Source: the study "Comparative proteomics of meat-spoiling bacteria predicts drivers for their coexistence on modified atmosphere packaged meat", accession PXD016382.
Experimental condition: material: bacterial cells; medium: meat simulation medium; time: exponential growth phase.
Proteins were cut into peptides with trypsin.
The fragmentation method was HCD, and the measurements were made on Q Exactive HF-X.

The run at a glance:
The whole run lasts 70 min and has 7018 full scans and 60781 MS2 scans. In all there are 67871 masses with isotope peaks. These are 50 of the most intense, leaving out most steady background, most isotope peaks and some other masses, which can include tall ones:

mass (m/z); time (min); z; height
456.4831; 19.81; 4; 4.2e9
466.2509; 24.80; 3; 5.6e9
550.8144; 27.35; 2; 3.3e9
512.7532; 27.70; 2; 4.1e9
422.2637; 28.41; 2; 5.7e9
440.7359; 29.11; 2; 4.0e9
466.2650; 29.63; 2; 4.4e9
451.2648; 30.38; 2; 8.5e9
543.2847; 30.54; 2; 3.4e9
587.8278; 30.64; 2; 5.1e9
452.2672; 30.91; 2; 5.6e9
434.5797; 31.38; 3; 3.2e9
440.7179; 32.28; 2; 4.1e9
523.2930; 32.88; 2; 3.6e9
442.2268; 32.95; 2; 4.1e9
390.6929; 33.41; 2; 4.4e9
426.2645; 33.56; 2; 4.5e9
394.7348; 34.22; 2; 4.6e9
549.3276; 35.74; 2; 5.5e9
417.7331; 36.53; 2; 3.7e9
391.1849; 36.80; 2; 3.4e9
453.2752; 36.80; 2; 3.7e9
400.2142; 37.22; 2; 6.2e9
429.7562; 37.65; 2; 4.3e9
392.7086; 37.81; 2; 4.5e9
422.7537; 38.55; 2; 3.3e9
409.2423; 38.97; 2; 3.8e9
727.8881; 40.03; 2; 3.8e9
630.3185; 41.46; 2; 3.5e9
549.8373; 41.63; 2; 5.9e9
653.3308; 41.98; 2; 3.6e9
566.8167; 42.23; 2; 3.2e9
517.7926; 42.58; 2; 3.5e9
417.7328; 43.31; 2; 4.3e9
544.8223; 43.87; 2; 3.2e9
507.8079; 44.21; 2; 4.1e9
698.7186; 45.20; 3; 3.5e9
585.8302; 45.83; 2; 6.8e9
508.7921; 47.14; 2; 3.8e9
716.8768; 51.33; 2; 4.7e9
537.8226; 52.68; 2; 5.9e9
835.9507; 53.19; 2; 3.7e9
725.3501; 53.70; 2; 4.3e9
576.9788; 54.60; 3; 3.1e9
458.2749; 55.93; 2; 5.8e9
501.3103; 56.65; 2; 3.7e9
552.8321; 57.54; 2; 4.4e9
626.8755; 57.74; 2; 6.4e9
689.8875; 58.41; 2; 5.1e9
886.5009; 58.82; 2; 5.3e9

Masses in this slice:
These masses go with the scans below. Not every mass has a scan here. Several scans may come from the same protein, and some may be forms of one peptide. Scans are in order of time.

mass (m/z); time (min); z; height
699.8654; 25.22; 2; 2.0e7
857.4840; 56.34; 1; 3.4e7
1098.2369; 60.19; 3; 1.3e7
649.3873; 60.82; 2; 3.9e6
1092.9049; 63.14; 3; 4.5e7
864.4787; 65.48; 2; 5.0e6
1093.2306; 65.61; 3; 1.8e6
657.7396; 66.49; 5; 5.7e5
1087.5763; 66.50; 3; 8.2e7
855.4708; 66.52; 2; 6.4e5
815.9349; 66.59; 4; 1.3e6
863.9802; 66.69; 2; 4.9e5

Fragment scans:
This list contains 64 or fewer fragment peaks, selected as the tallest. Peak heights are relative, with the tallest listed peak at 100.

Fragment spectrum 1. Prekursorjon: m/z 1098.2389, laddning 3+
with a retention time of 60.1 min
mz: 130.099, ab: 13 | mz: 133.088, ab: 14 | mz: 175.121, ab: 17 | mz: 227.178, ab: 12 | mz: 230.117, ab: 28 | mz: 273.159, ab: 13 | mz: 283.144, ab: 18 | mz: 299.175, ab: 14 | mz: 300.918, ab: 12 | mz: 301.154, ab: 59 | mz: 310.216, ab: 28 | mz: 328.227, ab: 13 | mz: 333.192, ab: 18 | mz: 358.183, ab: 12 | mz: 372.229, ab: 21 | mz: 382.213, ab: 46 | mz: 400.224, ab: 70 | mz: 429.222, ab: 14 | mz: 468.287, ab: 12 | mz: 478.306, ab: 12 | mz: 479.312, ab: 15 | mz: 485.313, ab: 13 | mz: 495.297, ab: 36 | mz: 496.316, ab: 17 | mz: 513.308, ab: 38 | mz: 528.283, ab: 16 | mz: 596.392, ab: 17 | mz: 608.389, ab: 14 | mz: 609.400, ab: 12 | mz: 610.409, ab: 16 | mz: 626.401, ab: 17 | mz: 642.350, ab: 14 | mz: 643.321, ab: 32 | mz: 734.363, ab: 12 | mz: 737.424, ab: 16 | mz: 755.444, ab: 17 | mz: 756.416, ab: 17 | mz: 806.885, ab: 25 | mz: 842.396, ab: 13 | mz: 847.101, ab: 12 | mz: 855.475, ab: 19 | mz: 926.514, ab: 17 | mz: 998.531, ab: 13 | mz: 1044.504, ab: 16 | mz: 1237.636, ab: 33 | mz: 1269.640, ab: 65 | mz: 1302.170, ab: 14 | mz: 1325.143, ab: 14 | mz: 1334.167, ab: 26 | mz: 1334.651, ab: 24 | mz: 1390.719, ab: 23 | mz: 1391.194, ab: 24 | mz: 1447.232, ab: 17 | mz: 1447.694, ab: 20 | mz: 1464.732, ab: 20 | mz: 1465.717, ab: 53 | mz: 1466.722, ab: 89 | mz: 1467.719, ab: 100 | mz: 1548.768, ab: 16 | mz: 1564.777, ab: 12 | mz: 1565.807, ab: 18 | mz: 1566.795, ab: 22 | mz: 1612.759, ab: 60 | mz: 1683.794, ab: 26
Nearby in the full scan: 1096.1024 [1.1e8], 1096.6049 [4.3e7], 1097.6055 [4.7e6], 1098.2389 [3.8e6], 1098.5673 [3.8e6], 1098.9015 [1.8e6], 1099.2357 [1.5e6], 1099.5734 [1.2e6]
Best match: TAGAVILEPIM[Oxidation]AVDIVAPEDNLGDVM[Oxidation]GHVSAR (fairly confident, 90%)
Source protein: Elongation factor G (fusA, A0AB35FZQ1)
Ions assigned: 175.121 (y1+); 333.192 (y3+); 1044.504 (y10+); 1612.759 (y15+); 806.885 (y15++); 1683.794 (y16+); 842.396 (y16++); 1269.640 (y24++); 1334.167 (y25++); 1390.719 (y26++); 1447.232 (y27++); 230.117 (b3+); 301.154 (b4+); 400.224 (b5+); 513.308 (b6+); 626.401 (b7+); 755.444 (b8+); 1548.768 (y15-CH4SO+); 1237.636 (y24-CH4SO++); 1325.143 (y25-H2O++); 283.144 (b4-H2O+); 382.213 (b5-H2O+); 495.297 (b6-H2O+); 608.389 (b7-H2O+); 737.424 (b8-H2O+); 273.159 (a4+); 372.229 (a5+); 485.313 (a6+); 227.178 (IL internal); 299.175 (AGAV internal); 358.183 (PIM[Oxidation] internal); 429.222 (PIM[Oxidation]A internal); 643.321 (PIM[Oxidation]AVD internal)

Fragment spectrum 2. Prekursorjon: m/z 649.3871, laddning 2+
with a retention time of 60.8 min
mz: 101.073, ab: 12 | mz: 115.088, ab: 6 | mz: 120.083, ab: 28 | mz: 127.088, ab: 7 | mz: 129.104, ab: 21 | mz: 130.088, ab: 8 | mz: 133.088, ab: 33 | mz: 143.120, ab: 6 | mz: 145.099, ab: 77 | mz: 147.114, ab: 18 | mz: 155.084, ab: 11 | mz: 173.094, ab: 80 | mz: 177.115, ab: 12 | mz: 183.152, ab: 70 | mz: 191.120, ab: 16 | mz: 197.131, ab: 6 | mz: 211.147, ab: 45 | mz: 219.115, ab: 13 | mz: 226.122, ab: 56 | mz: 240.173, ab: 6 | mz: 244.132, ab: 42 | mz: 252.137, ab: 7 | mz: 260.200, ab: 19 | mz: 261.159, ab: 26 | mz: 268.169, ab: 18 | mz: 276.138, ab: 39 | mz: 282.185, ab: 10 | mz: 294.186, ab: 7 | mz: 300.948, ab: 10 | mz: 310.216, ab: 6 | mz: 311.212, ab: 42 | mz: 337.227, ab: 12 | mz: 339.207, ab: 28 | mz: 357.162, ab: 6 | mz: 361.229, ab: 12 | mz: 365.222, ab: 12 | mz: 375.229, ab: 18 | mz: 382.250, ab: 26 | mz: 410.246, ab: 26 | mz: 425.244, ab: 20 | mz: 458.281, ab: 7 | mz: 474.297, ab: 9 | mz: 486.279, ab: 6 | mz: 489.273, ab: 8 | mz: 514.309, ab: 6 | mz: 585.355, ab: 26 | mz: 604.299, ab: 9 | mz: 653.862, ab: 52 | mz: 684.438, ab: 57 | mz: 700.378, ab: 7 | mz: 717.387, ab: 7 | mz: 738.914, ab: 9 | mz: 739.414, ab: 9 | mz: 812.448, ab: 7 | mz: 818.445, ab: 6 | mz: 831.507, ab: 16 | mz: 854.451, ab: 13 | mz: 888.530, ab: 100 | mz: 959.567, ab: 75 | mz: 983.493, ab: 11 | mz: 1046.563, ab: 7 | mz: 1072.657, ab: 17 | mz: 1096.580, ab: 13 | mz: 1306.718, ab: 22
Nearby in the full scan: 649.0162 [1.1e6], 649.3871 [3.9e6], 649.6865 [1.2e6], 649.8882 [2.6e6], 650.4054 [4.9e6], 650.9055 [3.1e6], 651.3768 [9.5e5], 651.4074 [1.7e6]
Best match: AGPLAGFPLVDLK (confident, 99%)
Source protein: Elongation factor G (fusA, A0AB35FZQ1)
Ions assigned: 147.114 (y1+); 260.200 (y2+); 375.229 (y3+); 474.297 (y4+); 684.438 (y6+); 831.507 (y7+); 888.530 (y8+); 959.567 (y9+); 1072.657 (y10+); 585.355 (y11++); 226.122 (b3+); 339.207 (b4+); 410.246 (b5+); 129.104 (y1-H2O+); 130.088 (y1-NH3+); 101.073 (a2+); 311.212 (a4+); 382.250 (a5+); 268.169 (GPL internal); 276.138 (AGF internal); 282.185 (PLA internal); 310.216 (PLV internal); 425.244 (PLVD internal); 486.279 (PLAGF internal); 120.083 (imm(F))

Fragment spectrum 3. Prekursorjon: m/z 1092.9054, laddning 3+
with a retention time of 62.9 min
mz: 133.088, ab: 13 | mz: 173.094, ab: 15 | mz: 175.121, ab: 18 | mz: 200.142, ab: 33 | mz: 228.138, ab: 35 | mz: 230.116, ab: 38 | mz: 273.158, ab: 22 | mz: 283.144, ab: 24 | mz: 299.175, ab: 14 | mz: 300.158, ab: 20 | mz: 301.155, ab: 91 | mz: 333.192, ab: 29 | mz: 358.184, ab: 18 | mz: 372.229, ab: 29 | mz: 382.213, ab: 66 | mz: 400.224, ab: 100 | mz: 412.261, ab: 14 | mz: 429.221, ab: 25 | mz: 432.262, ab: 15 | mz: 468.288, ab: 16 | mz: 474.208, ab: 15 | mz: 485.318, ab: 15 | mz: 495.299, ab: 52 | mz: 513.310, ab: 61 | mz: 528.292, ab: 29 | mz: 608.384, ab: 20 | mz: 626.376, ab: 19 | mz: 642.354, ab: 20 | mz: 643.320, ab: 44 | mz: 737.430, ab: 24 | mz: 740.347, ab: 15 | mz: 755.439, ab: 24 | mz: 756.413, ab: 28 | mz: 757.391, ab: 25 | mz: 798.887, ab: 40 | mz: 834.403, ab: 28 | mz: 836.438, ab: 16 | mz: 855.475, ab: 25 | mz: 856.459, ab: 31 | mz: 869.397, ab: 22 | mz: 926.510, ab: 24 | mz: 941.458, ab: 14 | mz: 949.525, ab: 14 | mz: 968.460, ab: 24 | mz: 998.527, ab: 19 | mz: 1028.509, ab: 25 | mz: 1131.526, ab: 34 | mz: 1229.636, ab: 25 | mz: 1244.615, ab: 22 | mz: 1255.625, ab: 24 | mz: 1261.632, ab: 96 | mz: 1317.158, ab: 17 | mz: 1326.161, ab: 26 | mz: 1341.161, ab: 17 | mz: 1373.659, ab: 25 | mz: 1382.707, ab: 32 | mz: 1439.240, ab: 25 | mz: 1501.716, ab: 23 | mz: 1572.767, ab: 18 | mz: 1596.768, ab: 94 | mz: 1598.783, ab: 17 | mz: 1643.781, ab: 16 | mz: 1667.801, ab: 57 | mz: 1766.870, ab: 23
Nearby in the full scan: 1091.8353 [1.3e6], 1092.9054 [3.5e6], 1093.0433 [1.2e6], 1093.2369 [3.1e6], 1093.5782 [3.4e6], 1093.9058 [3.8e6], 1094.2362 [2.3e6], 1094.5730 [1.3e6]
Relative to scan 1, this peptide measures about 16.00 Da lighter. The peaks in common include scan 1's b3+, b4+, b5+, b6+, b8+, y1+ and y3+. Moved by the same mass, divided by the ion's charge: that scan's y10+ to 1028.509, y15+ to 1596.768, y15++ to 798.887, y16+ to 1667.801, y16++ to 834.403.
Best match: TAGAVILEPIM[Oxidation]AVDIVAPEDNLGDVMGHVSAR (confident, 99%)
Source protein: Elongation factor G (fusA, A0AB35FZQ1)
Ions assigned: 175.121 (y1+); 333.192 (y3+); 432.262 (y4+); 757.391 (y7+); 856.459 (y8+); 1028.509 (y10+); 1596.768 (y15+); 798.887 (y15++); 1667.801 (y16+); 834.403 (y16++); 1766.870 (y17+); 1261.632 (y24++); 1326.161 (y25++); 1382.707 (y26++); 1439.240 (y27++); 173.094 (b2+); 230.116 (b3+); 301.155 (b4+); 400.224 (b5+); 513.310 (b6+); 755.439 (b8+); 1229.636 (y24-CH4SO++); 1317.158 (y25-H2O++); 283.144 (b4-H2O+); 382.213 (b5-H2O+); 495.299 (b6-H2O+); 608.384 (b7-H2O+); 737.430 (b8-H2O+); 273.158 (a4+); 372.229 (a5+); 485.318 (a6+); 200.142 (NL-CO internal); 228.138 (NL internal); 299.175 (AGAV internal); 358.184 (PIM[Oxidation] internal); 429.221 (PIM[Oxidation]A internal); 528.292 (PIM[Oxidation]AV internal); 643.320 (PIM[Oxidation]AVD internal)
Probably mixed in: LGELEAAQELYVEMGDVYR (2+), giving 300.158 (b3+); 740.347 (y6+); 869.397 (y7+); 968.460 (y8+); 1131.526 (y9+); 1244.615 (y10+); 1373.659 (y11+); 1501.716 (y12+)

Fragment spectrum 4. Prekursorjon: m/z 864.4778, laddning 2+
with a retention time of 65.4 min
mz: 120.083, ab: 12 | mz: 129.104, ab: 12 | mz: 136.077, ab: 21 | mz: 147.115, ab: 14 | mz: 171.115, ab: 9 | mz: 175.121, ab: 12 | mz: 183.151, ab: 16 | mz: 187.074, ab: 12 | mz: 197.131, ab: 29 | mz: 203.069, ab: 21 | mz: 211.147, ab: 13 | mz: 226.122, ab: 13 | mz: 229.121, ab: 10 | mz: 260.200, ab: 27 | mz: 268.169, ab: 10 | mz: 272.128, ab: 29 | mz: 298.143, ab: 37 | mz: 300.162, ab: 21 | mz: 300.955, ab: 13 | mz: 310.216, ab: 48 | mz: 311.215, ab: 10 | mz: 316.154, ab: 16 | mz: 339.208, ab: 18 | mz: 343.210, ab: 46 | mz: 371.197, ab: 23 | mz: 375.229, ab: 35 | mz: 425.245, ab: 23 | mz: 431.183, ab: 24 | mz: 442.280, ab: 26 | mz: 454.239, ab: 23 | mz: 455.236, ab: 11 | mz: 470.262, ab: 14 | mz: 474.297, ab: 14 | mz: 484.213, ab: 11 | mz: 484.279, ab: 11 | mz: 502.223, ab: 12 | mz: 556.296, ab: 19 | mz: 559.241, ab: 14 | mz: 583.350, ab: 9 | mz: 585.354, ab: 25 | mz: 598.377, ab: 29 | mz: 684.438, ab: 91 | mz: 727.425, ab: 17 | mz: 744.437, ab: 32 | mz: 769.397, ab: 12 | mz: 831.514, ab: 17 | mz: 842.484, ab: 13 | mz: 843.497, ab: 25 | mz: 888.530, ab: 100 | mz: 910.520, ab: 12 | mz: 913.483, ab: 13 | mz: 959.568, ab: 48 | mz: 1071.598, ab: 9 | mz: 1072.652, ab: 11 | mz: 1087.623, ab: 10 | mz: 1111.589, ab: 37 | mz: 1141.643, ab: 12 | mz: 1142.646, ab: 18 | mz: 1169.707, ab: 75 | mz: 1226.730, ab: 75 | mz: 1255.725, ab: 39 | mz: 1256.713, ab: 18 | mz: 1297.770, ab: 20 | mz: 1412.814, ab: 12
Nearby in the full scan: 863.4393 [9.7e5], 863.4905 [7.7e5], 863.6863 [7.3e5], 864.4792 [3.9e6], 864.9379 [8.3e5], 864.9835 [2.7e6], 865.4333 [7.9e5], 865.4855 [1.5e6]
Compared with scan 2, this peptide measures about 430.18 Da heavier. The peaks in common include scan 2's y3+, y4+, y6+, y7+, y8+, y9+, y10+ and y11++.
Best match: DSLN[Deamidated]AGPLAGFPLVDLK (confident, 99%)
Source protein: Elongation factor G (fusA, A0AB35FZQ1)
Ions assigned: 147.115 (y1+); 260.200 (y2+); 375.229 (y3+); 474.297 (y4+); 684.438 (y6+); 831.514 (y7+); 888.530 (y8+); 959.568 (y9+); 1072.652 (y10+); 1169.707 (y11+); 585.354 (y11++); 1226.730 (y12+); 1297.770 (y13+); 203.069 (b2+); 316.154 (b3+); 431.183 (b4+); 502.223 (b5+); 559.241 (b6+); 129.104 (y1-H2O+); 298.143 (b3-H2O+); 484.213 (b5-H2O+); 183.151 (PL-CO internal); 187.074 (N[Deamidated]A internal); 211.147 (PL internal); 226.122 (AGP internal); 229.121 (LN[Deamidated] internal); 268.169 (GPL internal); 300.162 (LN[Deamidated]A internal); 310.216 (PLV internal); 339.208 (AGPL internal); 425.245 (PLVD internal); 120.083 (imm(F))

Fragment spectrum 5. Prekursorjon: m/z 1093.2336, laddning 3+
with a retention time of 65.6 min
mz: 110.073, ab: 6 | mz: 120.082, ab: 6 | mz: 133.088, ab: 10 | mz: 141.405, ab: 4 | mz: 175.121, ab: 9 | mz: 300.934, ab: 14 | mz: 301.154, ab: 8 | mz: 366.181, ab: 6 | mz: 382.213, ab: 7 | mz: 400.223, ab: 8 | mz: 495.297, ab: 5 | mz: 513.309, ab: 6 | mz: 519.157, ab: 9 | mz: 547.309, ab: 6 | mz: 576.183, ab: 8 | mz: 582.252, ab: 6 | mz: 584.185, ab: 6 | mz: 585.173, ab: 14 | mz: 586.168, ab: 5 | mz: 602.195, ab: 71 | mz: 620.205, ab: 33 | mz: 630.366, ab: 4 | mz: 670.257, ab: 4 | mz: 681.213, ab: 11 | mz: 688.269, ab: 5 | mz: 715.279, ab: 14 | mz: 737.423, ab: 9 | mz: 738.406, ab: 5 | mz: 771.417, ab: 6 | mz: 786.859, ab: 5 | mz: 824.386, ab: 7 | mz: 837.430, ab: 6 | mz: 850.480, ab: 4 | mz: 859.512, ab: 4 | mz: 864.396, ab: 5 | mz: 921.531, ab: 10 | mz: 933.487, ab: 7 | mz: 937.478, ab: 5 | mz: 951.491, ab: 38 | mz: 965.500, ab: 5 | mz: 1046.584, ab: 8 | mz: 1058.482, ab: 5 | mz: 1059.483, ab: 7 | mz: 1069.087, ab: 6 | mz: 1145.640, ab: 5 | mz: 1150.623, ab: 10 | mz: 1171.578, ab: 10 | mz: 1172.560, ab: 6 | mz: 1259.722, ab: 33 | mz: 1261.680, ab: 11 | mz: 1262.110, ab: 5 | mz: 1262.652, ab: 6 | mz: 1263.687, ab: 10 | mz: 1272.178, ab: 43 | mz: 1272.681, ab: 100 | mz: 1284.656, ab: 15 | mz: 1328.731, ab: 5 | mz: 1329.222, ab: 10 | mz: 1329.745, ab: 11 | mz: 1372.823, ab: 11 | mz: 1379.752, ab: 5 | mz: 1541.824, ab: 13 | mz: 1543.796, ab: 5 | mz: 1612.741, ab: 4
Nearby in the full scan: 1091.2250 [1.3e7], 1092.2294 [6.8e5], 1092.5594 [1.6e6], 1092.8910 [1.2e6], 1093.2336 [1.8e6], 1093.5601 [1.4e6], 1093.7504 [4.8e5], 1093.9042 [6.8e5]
Best match: TAGAVILEPIMAVDIVAPEDN[Deamidated]LGDVM[Oxidation]GHVSAR (tentative, 40%); TAGAVILEPIM[Oxidation]AVDIVAPEDN[Deamidated]LGDVMGHVSAR (doubtful, 15%)
Source protein: Elongation factor G (fusA, A0AB35FZQ1), if the peptide is right
Ions assigned, assuming the first: 175.121 (y1+); 301.154 (b4+); 400.223 (b5+); 513.309 (b6+); 382.213 (b5-H2O+); 495.297 (b6-H2O+); 737.423 (b8-H2O+); 110.073 (imm(H))

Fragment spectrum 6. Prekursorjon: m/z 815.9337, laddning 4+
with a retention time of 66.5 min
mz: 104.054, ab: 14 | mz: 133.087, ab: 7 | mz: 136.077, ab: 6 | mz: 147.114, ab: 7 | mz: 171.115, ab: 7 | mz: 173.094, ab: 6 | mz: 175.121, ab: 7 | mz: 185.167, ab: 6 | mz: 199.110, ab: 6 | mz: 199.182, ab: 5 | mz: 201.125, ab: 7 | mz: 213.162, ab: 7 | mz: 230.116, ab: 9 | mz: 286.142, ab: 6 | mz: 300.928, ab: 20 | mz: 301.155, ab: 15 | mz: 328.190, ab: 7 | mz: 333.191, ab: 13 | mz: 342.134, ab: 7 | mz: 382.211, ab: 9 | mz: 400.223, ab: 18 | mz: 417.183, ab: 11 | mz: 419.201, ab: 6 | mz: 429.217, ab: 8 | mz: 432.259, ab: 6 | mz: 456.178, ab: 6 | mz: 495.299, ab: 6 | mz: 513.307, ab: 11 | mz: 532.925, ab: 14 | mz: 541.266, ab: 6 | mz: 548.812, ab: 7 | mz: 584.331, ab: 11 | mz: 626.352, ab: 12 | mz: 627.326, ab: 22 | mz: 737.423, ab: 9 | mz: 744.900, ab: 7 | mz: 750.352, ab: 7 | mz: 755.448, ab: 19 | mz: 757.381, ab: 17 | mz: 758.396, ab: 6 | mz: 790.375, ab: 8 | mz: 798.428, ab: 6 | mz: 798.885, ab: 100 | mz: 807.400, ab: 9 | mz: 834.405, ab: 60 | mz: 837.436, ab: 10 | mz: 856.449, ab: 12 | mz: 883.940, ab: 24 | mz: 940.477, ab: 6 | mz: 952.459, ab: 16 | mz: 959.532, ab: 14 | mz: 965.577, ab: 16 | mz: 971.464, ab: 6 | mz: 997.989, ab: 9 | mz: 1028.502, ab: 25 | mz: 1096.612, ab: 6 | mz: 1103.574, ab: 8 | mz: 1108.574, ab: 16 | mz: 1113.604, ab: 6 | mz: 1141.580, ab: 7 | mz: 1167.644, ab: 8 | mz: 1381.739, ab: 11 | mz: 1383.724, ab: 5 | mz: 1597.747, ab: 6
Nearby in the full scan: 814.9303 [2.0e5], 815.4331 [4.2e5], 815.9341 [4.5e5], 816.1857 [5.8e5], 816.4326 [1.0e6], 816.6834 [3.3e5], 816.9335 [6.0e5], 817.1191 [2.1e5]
Against scan 3, the neutral mass is about 15.99 Da lighter. Shared peaks include scan 3's y1+, y3+, y4+, y7+, y8+, y10+, y15++ and y16++.
Best match: TAGAVILEPIMAVDIVAPEDNLGDVMGHVSAR (confident, 99%)
Source protein: Elongation factor G (fusA, A0AB35FZQ1)
Ions assigned: 175.121 (y1+); 333.191 (y3+); 432.259 (y4+); 626.352 (y6+); 757.381 (y7+); 856.449 (y8+); 971.464 (y9+); 1028.502 (y10+); 1141.580 (y11+); 750.352 (y14++); 798.885 (y15++); 532.925 (y15+++); 834.405 (y16++); 883.940 (y17++); 940.477 (y18++); 627.326 (y18+++); 997.989 (y19++); 173.094 (b2+); 230.116 (b3+); 301.155 (b4+); 400.223 (b5+); 513.307 (b6+); 755.448 (b8+); 965.577 (b10+); 1096.612 (b11+); 1167.644 (b12+); 1381.739 (b14+); 790.375 (y15-NH3++); 382.211 (b5-H2O+); 495.299 (b6-H2O+); 737.423 (b8-H2O+); 171.115 (AV internal); 286.142 (AVD internal); 328.190 (VDI internal); 342.134 (PED internal); 417.183 (MAVD internal); 456.178 (PEDN internal); 104.054 (imm(M))
Probably mixed in: VIGYAIENVPGLLGVDGGFMANIK (3+), giving 147.114 (y1+); 213.162 (b2+); 837.436 (y8+); 952.459 (y9+); 959.532 (b9+); 1113.604 (b11+)

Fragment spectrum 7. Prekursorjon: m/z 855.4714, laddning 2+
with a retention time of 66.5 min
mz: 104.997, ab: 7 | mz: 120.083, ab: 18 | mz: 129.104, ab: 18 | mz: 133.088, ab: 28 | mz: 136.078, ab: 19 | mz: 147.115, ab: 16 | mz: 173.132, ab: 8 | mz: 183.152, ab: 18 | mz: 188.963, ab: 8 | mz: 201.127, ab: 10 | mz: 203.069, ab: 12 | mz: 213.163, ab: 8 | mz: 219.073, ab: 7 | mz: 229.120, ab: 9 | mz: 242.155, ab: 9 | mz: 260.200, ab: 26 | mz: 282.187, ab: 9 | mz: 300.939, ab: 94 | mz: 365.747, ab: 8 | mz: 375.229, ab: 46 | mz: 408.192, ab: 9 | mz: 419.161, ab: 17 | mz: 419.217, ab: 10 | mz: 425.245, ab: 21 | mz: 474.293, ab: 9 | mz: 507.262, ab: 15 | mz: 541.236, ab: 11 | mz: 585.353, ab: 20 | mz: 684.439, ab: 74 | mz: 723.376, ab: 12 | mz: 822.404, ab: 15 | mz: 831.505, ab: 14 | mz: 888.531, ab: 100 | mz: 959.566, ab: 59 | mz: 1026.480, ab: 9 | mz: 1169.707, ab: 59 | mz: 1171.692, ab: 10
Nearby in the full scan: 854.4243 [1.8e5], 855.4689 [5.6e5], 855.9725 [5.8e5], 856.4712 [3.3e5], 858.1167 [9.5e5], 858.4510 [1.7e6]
Against scan 4, this peptide measures about 18.01 Da lighter. The peaks in common include scan 4's y3+, y4+, y6+, y7+, y8+, y9+, y11+ and y11++. Shifted by that mass: that scan's b6+ to 541.236.
Best match: DSLN[Ammonia-loss]AGPLAGFPLVDLK (leaning, 70%)
Source protein: Elongation factor G (fusA, A0AB35FZQ1), if the peptide is right
Ions assigned: 147.115 (y1+); 260.200 (y2+); 375.229 (y3+); 474.293 (y4+); 684.439 (y6+); 831.505 (y7+); 888.531 (y8+); 959.566 (y9+); 1169.707 (y11+); 585.353 (y11++); 203.069 (b2+); 541.236 (b6+); 822.404 (b9+); 129.104 (y1-H2O+); 173.132 (SL-CO internal); 201.127 (SL internal); 213.163 (LV internal); 229.120 (DL internal); 242.155 (LAG internal); 282.187 (PLA internal); 425.245 (PLVD internal); 120.083 (imm(F))

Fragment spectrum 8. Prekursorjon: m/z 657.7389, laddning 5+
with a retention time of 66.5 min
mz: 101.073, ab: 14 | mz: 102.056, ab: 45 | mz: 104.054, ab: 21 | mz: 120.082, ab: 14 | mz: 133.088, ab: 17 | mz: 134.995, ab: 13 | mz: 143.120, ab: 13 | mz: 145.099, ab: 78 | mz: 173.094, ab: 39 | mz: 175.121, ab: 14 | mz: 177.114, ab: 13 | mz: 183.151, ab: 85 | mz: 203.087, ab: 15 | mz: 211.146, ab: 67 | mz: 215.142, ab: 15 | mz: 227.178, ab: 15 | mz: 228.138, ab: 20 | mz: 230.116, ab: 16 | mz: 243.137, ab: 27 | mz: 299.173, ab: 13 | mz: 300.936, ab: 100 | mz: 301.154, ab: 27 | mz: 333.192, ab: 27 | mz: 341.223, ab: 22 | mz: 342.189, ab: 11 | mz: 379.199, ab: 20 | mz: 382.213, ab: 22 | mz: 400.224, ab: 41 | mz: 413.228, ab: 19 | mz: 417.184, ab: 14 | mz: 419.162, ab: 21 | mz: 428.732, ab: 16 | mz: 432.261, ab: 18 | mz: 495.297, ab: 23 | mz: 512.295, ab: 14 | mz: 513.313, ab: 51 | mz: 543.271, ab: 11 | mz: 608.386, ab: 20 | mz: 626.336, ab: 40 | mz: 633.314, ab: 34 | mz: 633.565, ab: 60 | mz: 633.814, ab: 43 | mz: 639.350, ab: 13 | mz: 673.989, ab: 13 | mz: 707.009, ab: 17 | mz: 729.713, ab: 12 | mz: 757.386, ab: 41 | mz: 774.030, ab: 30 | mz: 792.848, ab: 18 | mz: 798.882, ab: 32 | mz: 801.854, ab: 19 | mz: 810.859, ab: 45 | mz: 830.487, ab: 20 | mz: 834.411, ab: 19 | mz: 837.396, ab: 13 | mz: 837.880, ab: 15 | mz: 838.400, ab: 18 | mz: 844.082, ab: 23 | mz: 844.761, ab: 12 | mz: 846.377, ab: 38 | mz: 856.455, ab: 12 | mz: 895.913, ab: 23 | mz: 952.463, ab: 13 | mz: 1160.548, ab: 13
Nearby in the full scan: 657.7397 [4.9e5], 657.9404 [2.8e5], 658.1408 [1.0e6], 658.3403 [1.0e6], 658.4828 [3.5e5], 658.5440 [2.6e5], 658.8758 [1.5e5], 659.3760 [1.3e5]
Against scan 6, the neutral mass is about 23.95 Da heavier. The peaks in common include scan 6's b4+, b5+, b6+, y1+, y3+, y4+, y7+ and y8+. Shifted by that mass, divided by the ion's charge: scan 6's y15++ to 810.859, y16++ to 846.377, y17++ to 895.913, y18++ to 952.463.
Best match: TAGAVILEPIMAVDIVAPEDNLGDVMGHVSAR + an aluminium ion in place of three protons (+23.958 Da) (site open) (fairly confident, 90%)
Source protein: Elongation factor G (fusA, A0AB35FZQ1)
Ions assigned: 175.121 (y1+); 333.192 (y3+); 432.261 (y4+); 626.336 (y6+); 757.386 (y7+); 379.199 (y7++); 856.455 (y8+); 428.732 (y8++); 810.859 (y15++); 846.377 (y16++); 895.913 (y17++); 952.463 (y18++); 1160.548 (y22++); 774.030 (y22+++); 844.082 (y24+++); 173.094 (b2+); 230.116 (b3+); 301.154 (b4+); 400.224 (b5+); 513.313 (b6+); 801.854 (y15-H2O++); 837.880 (y16-NH3++); 382.213 (b5-H2O+); 495.297 (b6-H2O+); 608.386 (b7-H2O+); 145.099 (a2+); 183.151 (PI-CO internal); 203.087 (MA internal); 211.146 (PI internal); 215.142 (LE-CO internal); 227.178 (IL internal); 228.138 (NL internal); 243.137 (LE internal); 299.173 (AGAV internal); 341.223 (GAVI internal); 342.189 (PIM internal); 413.228 (PIMA internal); 417.184 (MAVD internal); 512.295 (PIMAV internal); 102.056 (imm(E)); 104.054 (imm(M))

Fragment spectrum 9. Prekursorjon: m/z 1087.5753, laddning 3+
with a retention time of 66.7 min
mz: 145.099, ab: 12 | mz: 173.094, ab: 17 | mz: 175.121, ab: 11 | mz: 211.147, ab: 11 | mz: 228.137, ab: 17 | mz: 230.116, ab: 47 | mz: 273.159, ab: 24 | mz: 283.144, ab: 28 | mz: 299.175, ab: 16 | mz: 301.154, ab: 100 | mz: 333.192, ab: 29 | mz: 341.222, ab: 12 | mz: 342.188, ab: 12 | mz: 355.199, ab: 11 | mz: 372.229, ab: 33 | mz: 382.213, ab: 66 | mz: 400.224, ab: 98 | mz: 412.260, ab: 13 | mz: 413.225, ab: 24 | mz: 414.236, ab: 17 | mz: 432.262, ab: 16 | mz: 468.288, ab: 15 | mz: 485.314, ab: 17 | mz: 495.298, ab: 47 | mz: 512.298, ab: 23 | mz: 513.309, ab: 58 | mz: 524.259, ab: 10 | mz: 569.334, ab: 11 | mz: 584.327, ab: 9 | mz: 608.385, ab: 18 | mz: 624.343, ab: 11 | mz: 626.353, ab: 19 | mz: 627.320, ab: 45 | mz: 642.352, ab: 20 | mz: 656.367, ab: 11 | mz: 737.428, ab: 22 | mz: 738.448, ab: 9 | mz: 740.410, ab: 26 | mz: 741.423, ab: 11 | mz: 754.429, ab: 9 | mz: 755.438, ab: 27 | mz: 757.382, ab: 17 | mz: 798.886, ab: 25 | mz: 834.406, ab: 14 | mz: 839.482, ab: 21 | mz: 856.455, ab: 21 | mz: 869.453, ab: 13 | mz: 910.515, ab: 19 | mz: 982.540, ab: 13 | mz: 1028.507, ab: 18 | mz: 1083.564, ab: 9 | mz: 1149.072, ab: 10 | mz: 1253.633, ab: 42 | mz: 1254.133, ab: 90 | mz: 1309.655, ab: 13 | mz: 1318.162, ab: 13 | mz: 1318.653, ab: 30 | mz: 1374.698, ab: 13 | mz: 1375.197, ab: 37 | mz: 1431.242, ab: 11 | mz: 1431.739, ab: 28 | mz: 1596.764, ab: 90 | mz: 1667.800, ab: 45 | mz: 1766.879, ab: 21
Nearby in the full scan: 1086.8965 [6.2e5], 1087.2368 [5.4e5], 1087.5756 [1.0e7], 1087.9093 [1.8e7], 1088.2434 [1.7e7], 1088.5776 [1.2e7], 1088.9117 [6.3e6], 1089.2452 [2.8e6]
Same neutral mass as scan 6, in a different charge state and at about the same time. Recurring here: scan 6's y1+, y3+, y4+, y7+, y8+, y10+, y15++ and y16++.
Best match: TAGAVILEPIMAVDIVAPEDNLGDVMGHVSAR (confident, 99%)
Source protein: Elongation factor G (fusA, A0AB35FZQ1)
Ions assigned: 175.121 (y1+); 333.192 (y3+); 432.262 (y4+); 757.382 (y7+); 856.455 (y8+); 1028.507 (y10+); 1596.764 (y15+); 798.886 (y15++); 1667.800 (y16+); 834.406 (y16++); 1766.879 (y17+); 1253.633 (y24++); 1318.162 (y25++); 1374.698 (y26++); 1431.242 (y27++); 173.094 (b2+); 230.116 (b3+); 301.154 (b4+); 400.224 (b5+); 513.309 (b6+); 755.438 (b8+); 1309.655 (y25-NH3++); 283.144 (b4-H2O+); 382.213 (b5-H2O+); 495.298 (b6-H2O+); 608.385 (b7-H2O+); 737.428 (b8-H2O+); 145.099 (a2+); 273.159 (a4+); 372.229 (a5+); 485.314 (a6+); 211.147 (PI internal); 228.137 (NL internal); 299.175 (AGAV internal); 341.222 (GAVI internal); 342.188 (PIM internal); 413.225 (PIMA internal); 512.298 (PIMAV internal); 627.320 (PIMAVD internal); 1254.133 (y24++ iso1); 1318.653 (y25++ iso1); 1375.197 (y26++ iso1); 1431.739 (y27++ iso1)

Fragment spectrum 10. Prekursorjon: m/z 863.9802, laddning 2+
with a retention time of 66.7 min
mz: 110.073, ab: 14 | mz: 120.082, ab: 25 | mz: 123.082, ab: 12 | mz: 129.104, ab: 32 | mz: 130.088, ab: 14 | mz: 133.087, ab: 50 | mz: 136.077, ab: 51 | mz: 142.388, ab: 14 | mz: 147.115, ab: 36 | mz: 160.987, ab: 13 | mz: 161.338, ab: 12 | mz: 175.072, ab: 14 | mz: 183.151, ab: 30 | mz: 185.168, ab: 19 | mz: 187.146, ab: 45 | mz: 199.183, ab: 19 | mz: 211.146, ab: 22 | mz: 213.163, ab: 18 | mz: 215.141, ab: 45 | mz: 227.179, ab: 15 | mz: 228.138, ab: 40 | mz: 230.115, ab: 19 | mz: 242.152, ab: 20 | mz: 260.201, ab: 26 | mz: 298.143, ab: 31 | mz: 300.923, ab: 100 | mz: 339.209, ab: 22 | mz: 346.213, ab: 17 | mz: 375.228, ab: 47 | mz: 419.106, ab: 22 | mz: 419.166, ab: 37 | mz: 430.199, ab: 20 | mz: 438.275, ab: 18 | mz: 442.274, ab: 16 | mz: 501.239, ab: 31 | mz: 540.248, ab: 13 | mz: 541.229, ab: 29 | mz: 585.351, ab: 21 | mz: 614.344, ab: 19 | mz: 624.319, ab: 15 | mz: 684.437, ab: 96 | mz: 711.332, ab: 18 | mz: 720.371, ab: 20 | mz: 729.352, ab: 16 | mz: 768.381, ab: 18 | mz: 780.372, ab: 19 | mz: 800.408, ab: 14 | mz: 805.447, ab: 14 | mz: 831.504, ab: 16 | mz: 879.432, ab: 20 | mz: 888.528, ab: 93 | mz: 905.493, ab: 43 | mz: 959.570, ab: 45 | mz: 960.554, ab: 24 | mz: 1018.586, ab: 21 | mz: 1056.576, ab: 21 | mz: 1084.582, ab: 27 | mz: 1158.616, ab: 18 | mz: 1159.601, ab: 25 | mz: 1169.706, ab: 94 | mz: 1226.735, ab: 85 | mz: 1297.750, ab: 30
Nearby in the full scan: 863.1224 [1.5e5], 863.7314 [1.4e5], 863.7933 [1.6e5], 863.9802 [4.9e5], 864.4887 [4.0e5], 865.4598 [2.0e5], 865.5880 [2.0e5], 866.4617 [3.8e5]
Against scan 4, this peptide measures about 1.00 Da lighter. The peaks in common include that scan's y6+, y7+, y8+, y9+, y11+, y11++, y12+ and y13+. Moved by the same mass: scan 4's b5+ to 501.239.
Best match: DSLNAGPLAGFPLVDLK (confident, 99%)
Source protein: Elongation factor G (fusA, A0AB35FZQ1)
Ions assigned: 147.115 (y1+); 260.201 (y2+); 375.228 (y3+); 684.437 (y6+); 831.504 (y7+); 888.528 (y8+); 959.570 (y9+); 1169.706 (y11+); 585.351 (y11++); 1226.735 (y12+); 1297.750 (y13+); 430.199 (b4+); 501.239 (b5+); 129.104 (y1-H2O+); 130.088 (y1-NH3+); 298.143 (b3-H2O+); 540.248 (b6-H2O+); 541.229 (b6-NH3+); 879.432 (b10-NH3+); 175.072 (a2+); 183.151 (PL-CO internal); 185.168 (LV-CO internal); 211.146 (PL internal); 213.163 (LV internal); 228.138 (LN internal); 242.152 (LAG internal); 339.209 (AGPL internal); 120.082 (imm(F))

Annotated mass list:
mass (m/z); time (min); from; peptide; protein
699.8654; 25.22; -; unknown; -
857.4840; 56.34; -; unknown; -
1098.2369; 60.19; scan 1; TAGAVILEPIM[Oxidation]AVDIVAPEDNLGDVM[Oxidation]GHVSAR; fusA
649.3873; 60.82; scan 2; AGPLAGFPLVDLK; fusA
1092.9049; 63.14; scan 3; TAGAVILEPIM[Oxidation]AVDIVAPEDNLGDVMGHVSAR; fusA
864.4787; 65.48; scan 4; DSLN[Deamidated]AGPLAGFPLVDLK; fusA
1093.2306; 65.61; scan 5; TAGAVILEPIMAVDIVAPEDN[Deamidated]LGDVM[Oxidation]GHVSAR (only a guess); fusA, if the peptide is right
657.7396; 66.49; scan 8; TAGAVILEPIMAVDIVAPEDNLGDVMGHVSAR plus an aluminium ion in place of three protons (+23.958 Da), site not determined; fusA
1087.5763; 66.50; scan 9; TAGAVILEPIMAVDIVAPEDNLGDVMGHVSAR; fusA
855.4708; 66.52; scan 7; DSLN[Ammonia-loss]AGPLAGFPLVDLK (uncertain); fusA, if the peptide is right
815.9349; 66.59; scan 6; TAGAVILEPIMAVDIVAPEDNLGDVMGHVSAR; fusA
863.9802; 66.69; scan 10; DSLNAGPLAGFPLVDLK; fusA

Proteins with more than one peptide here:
- Scans 1, 2, 3, 4, 6, 8, 9 and 10: 3 peptides of Elongation factor G (fusA, A0AB35FZQ1). These scans cover residues 556-572 and 604-635 of its 703 residues. Scans 5 and 7 may belong here too.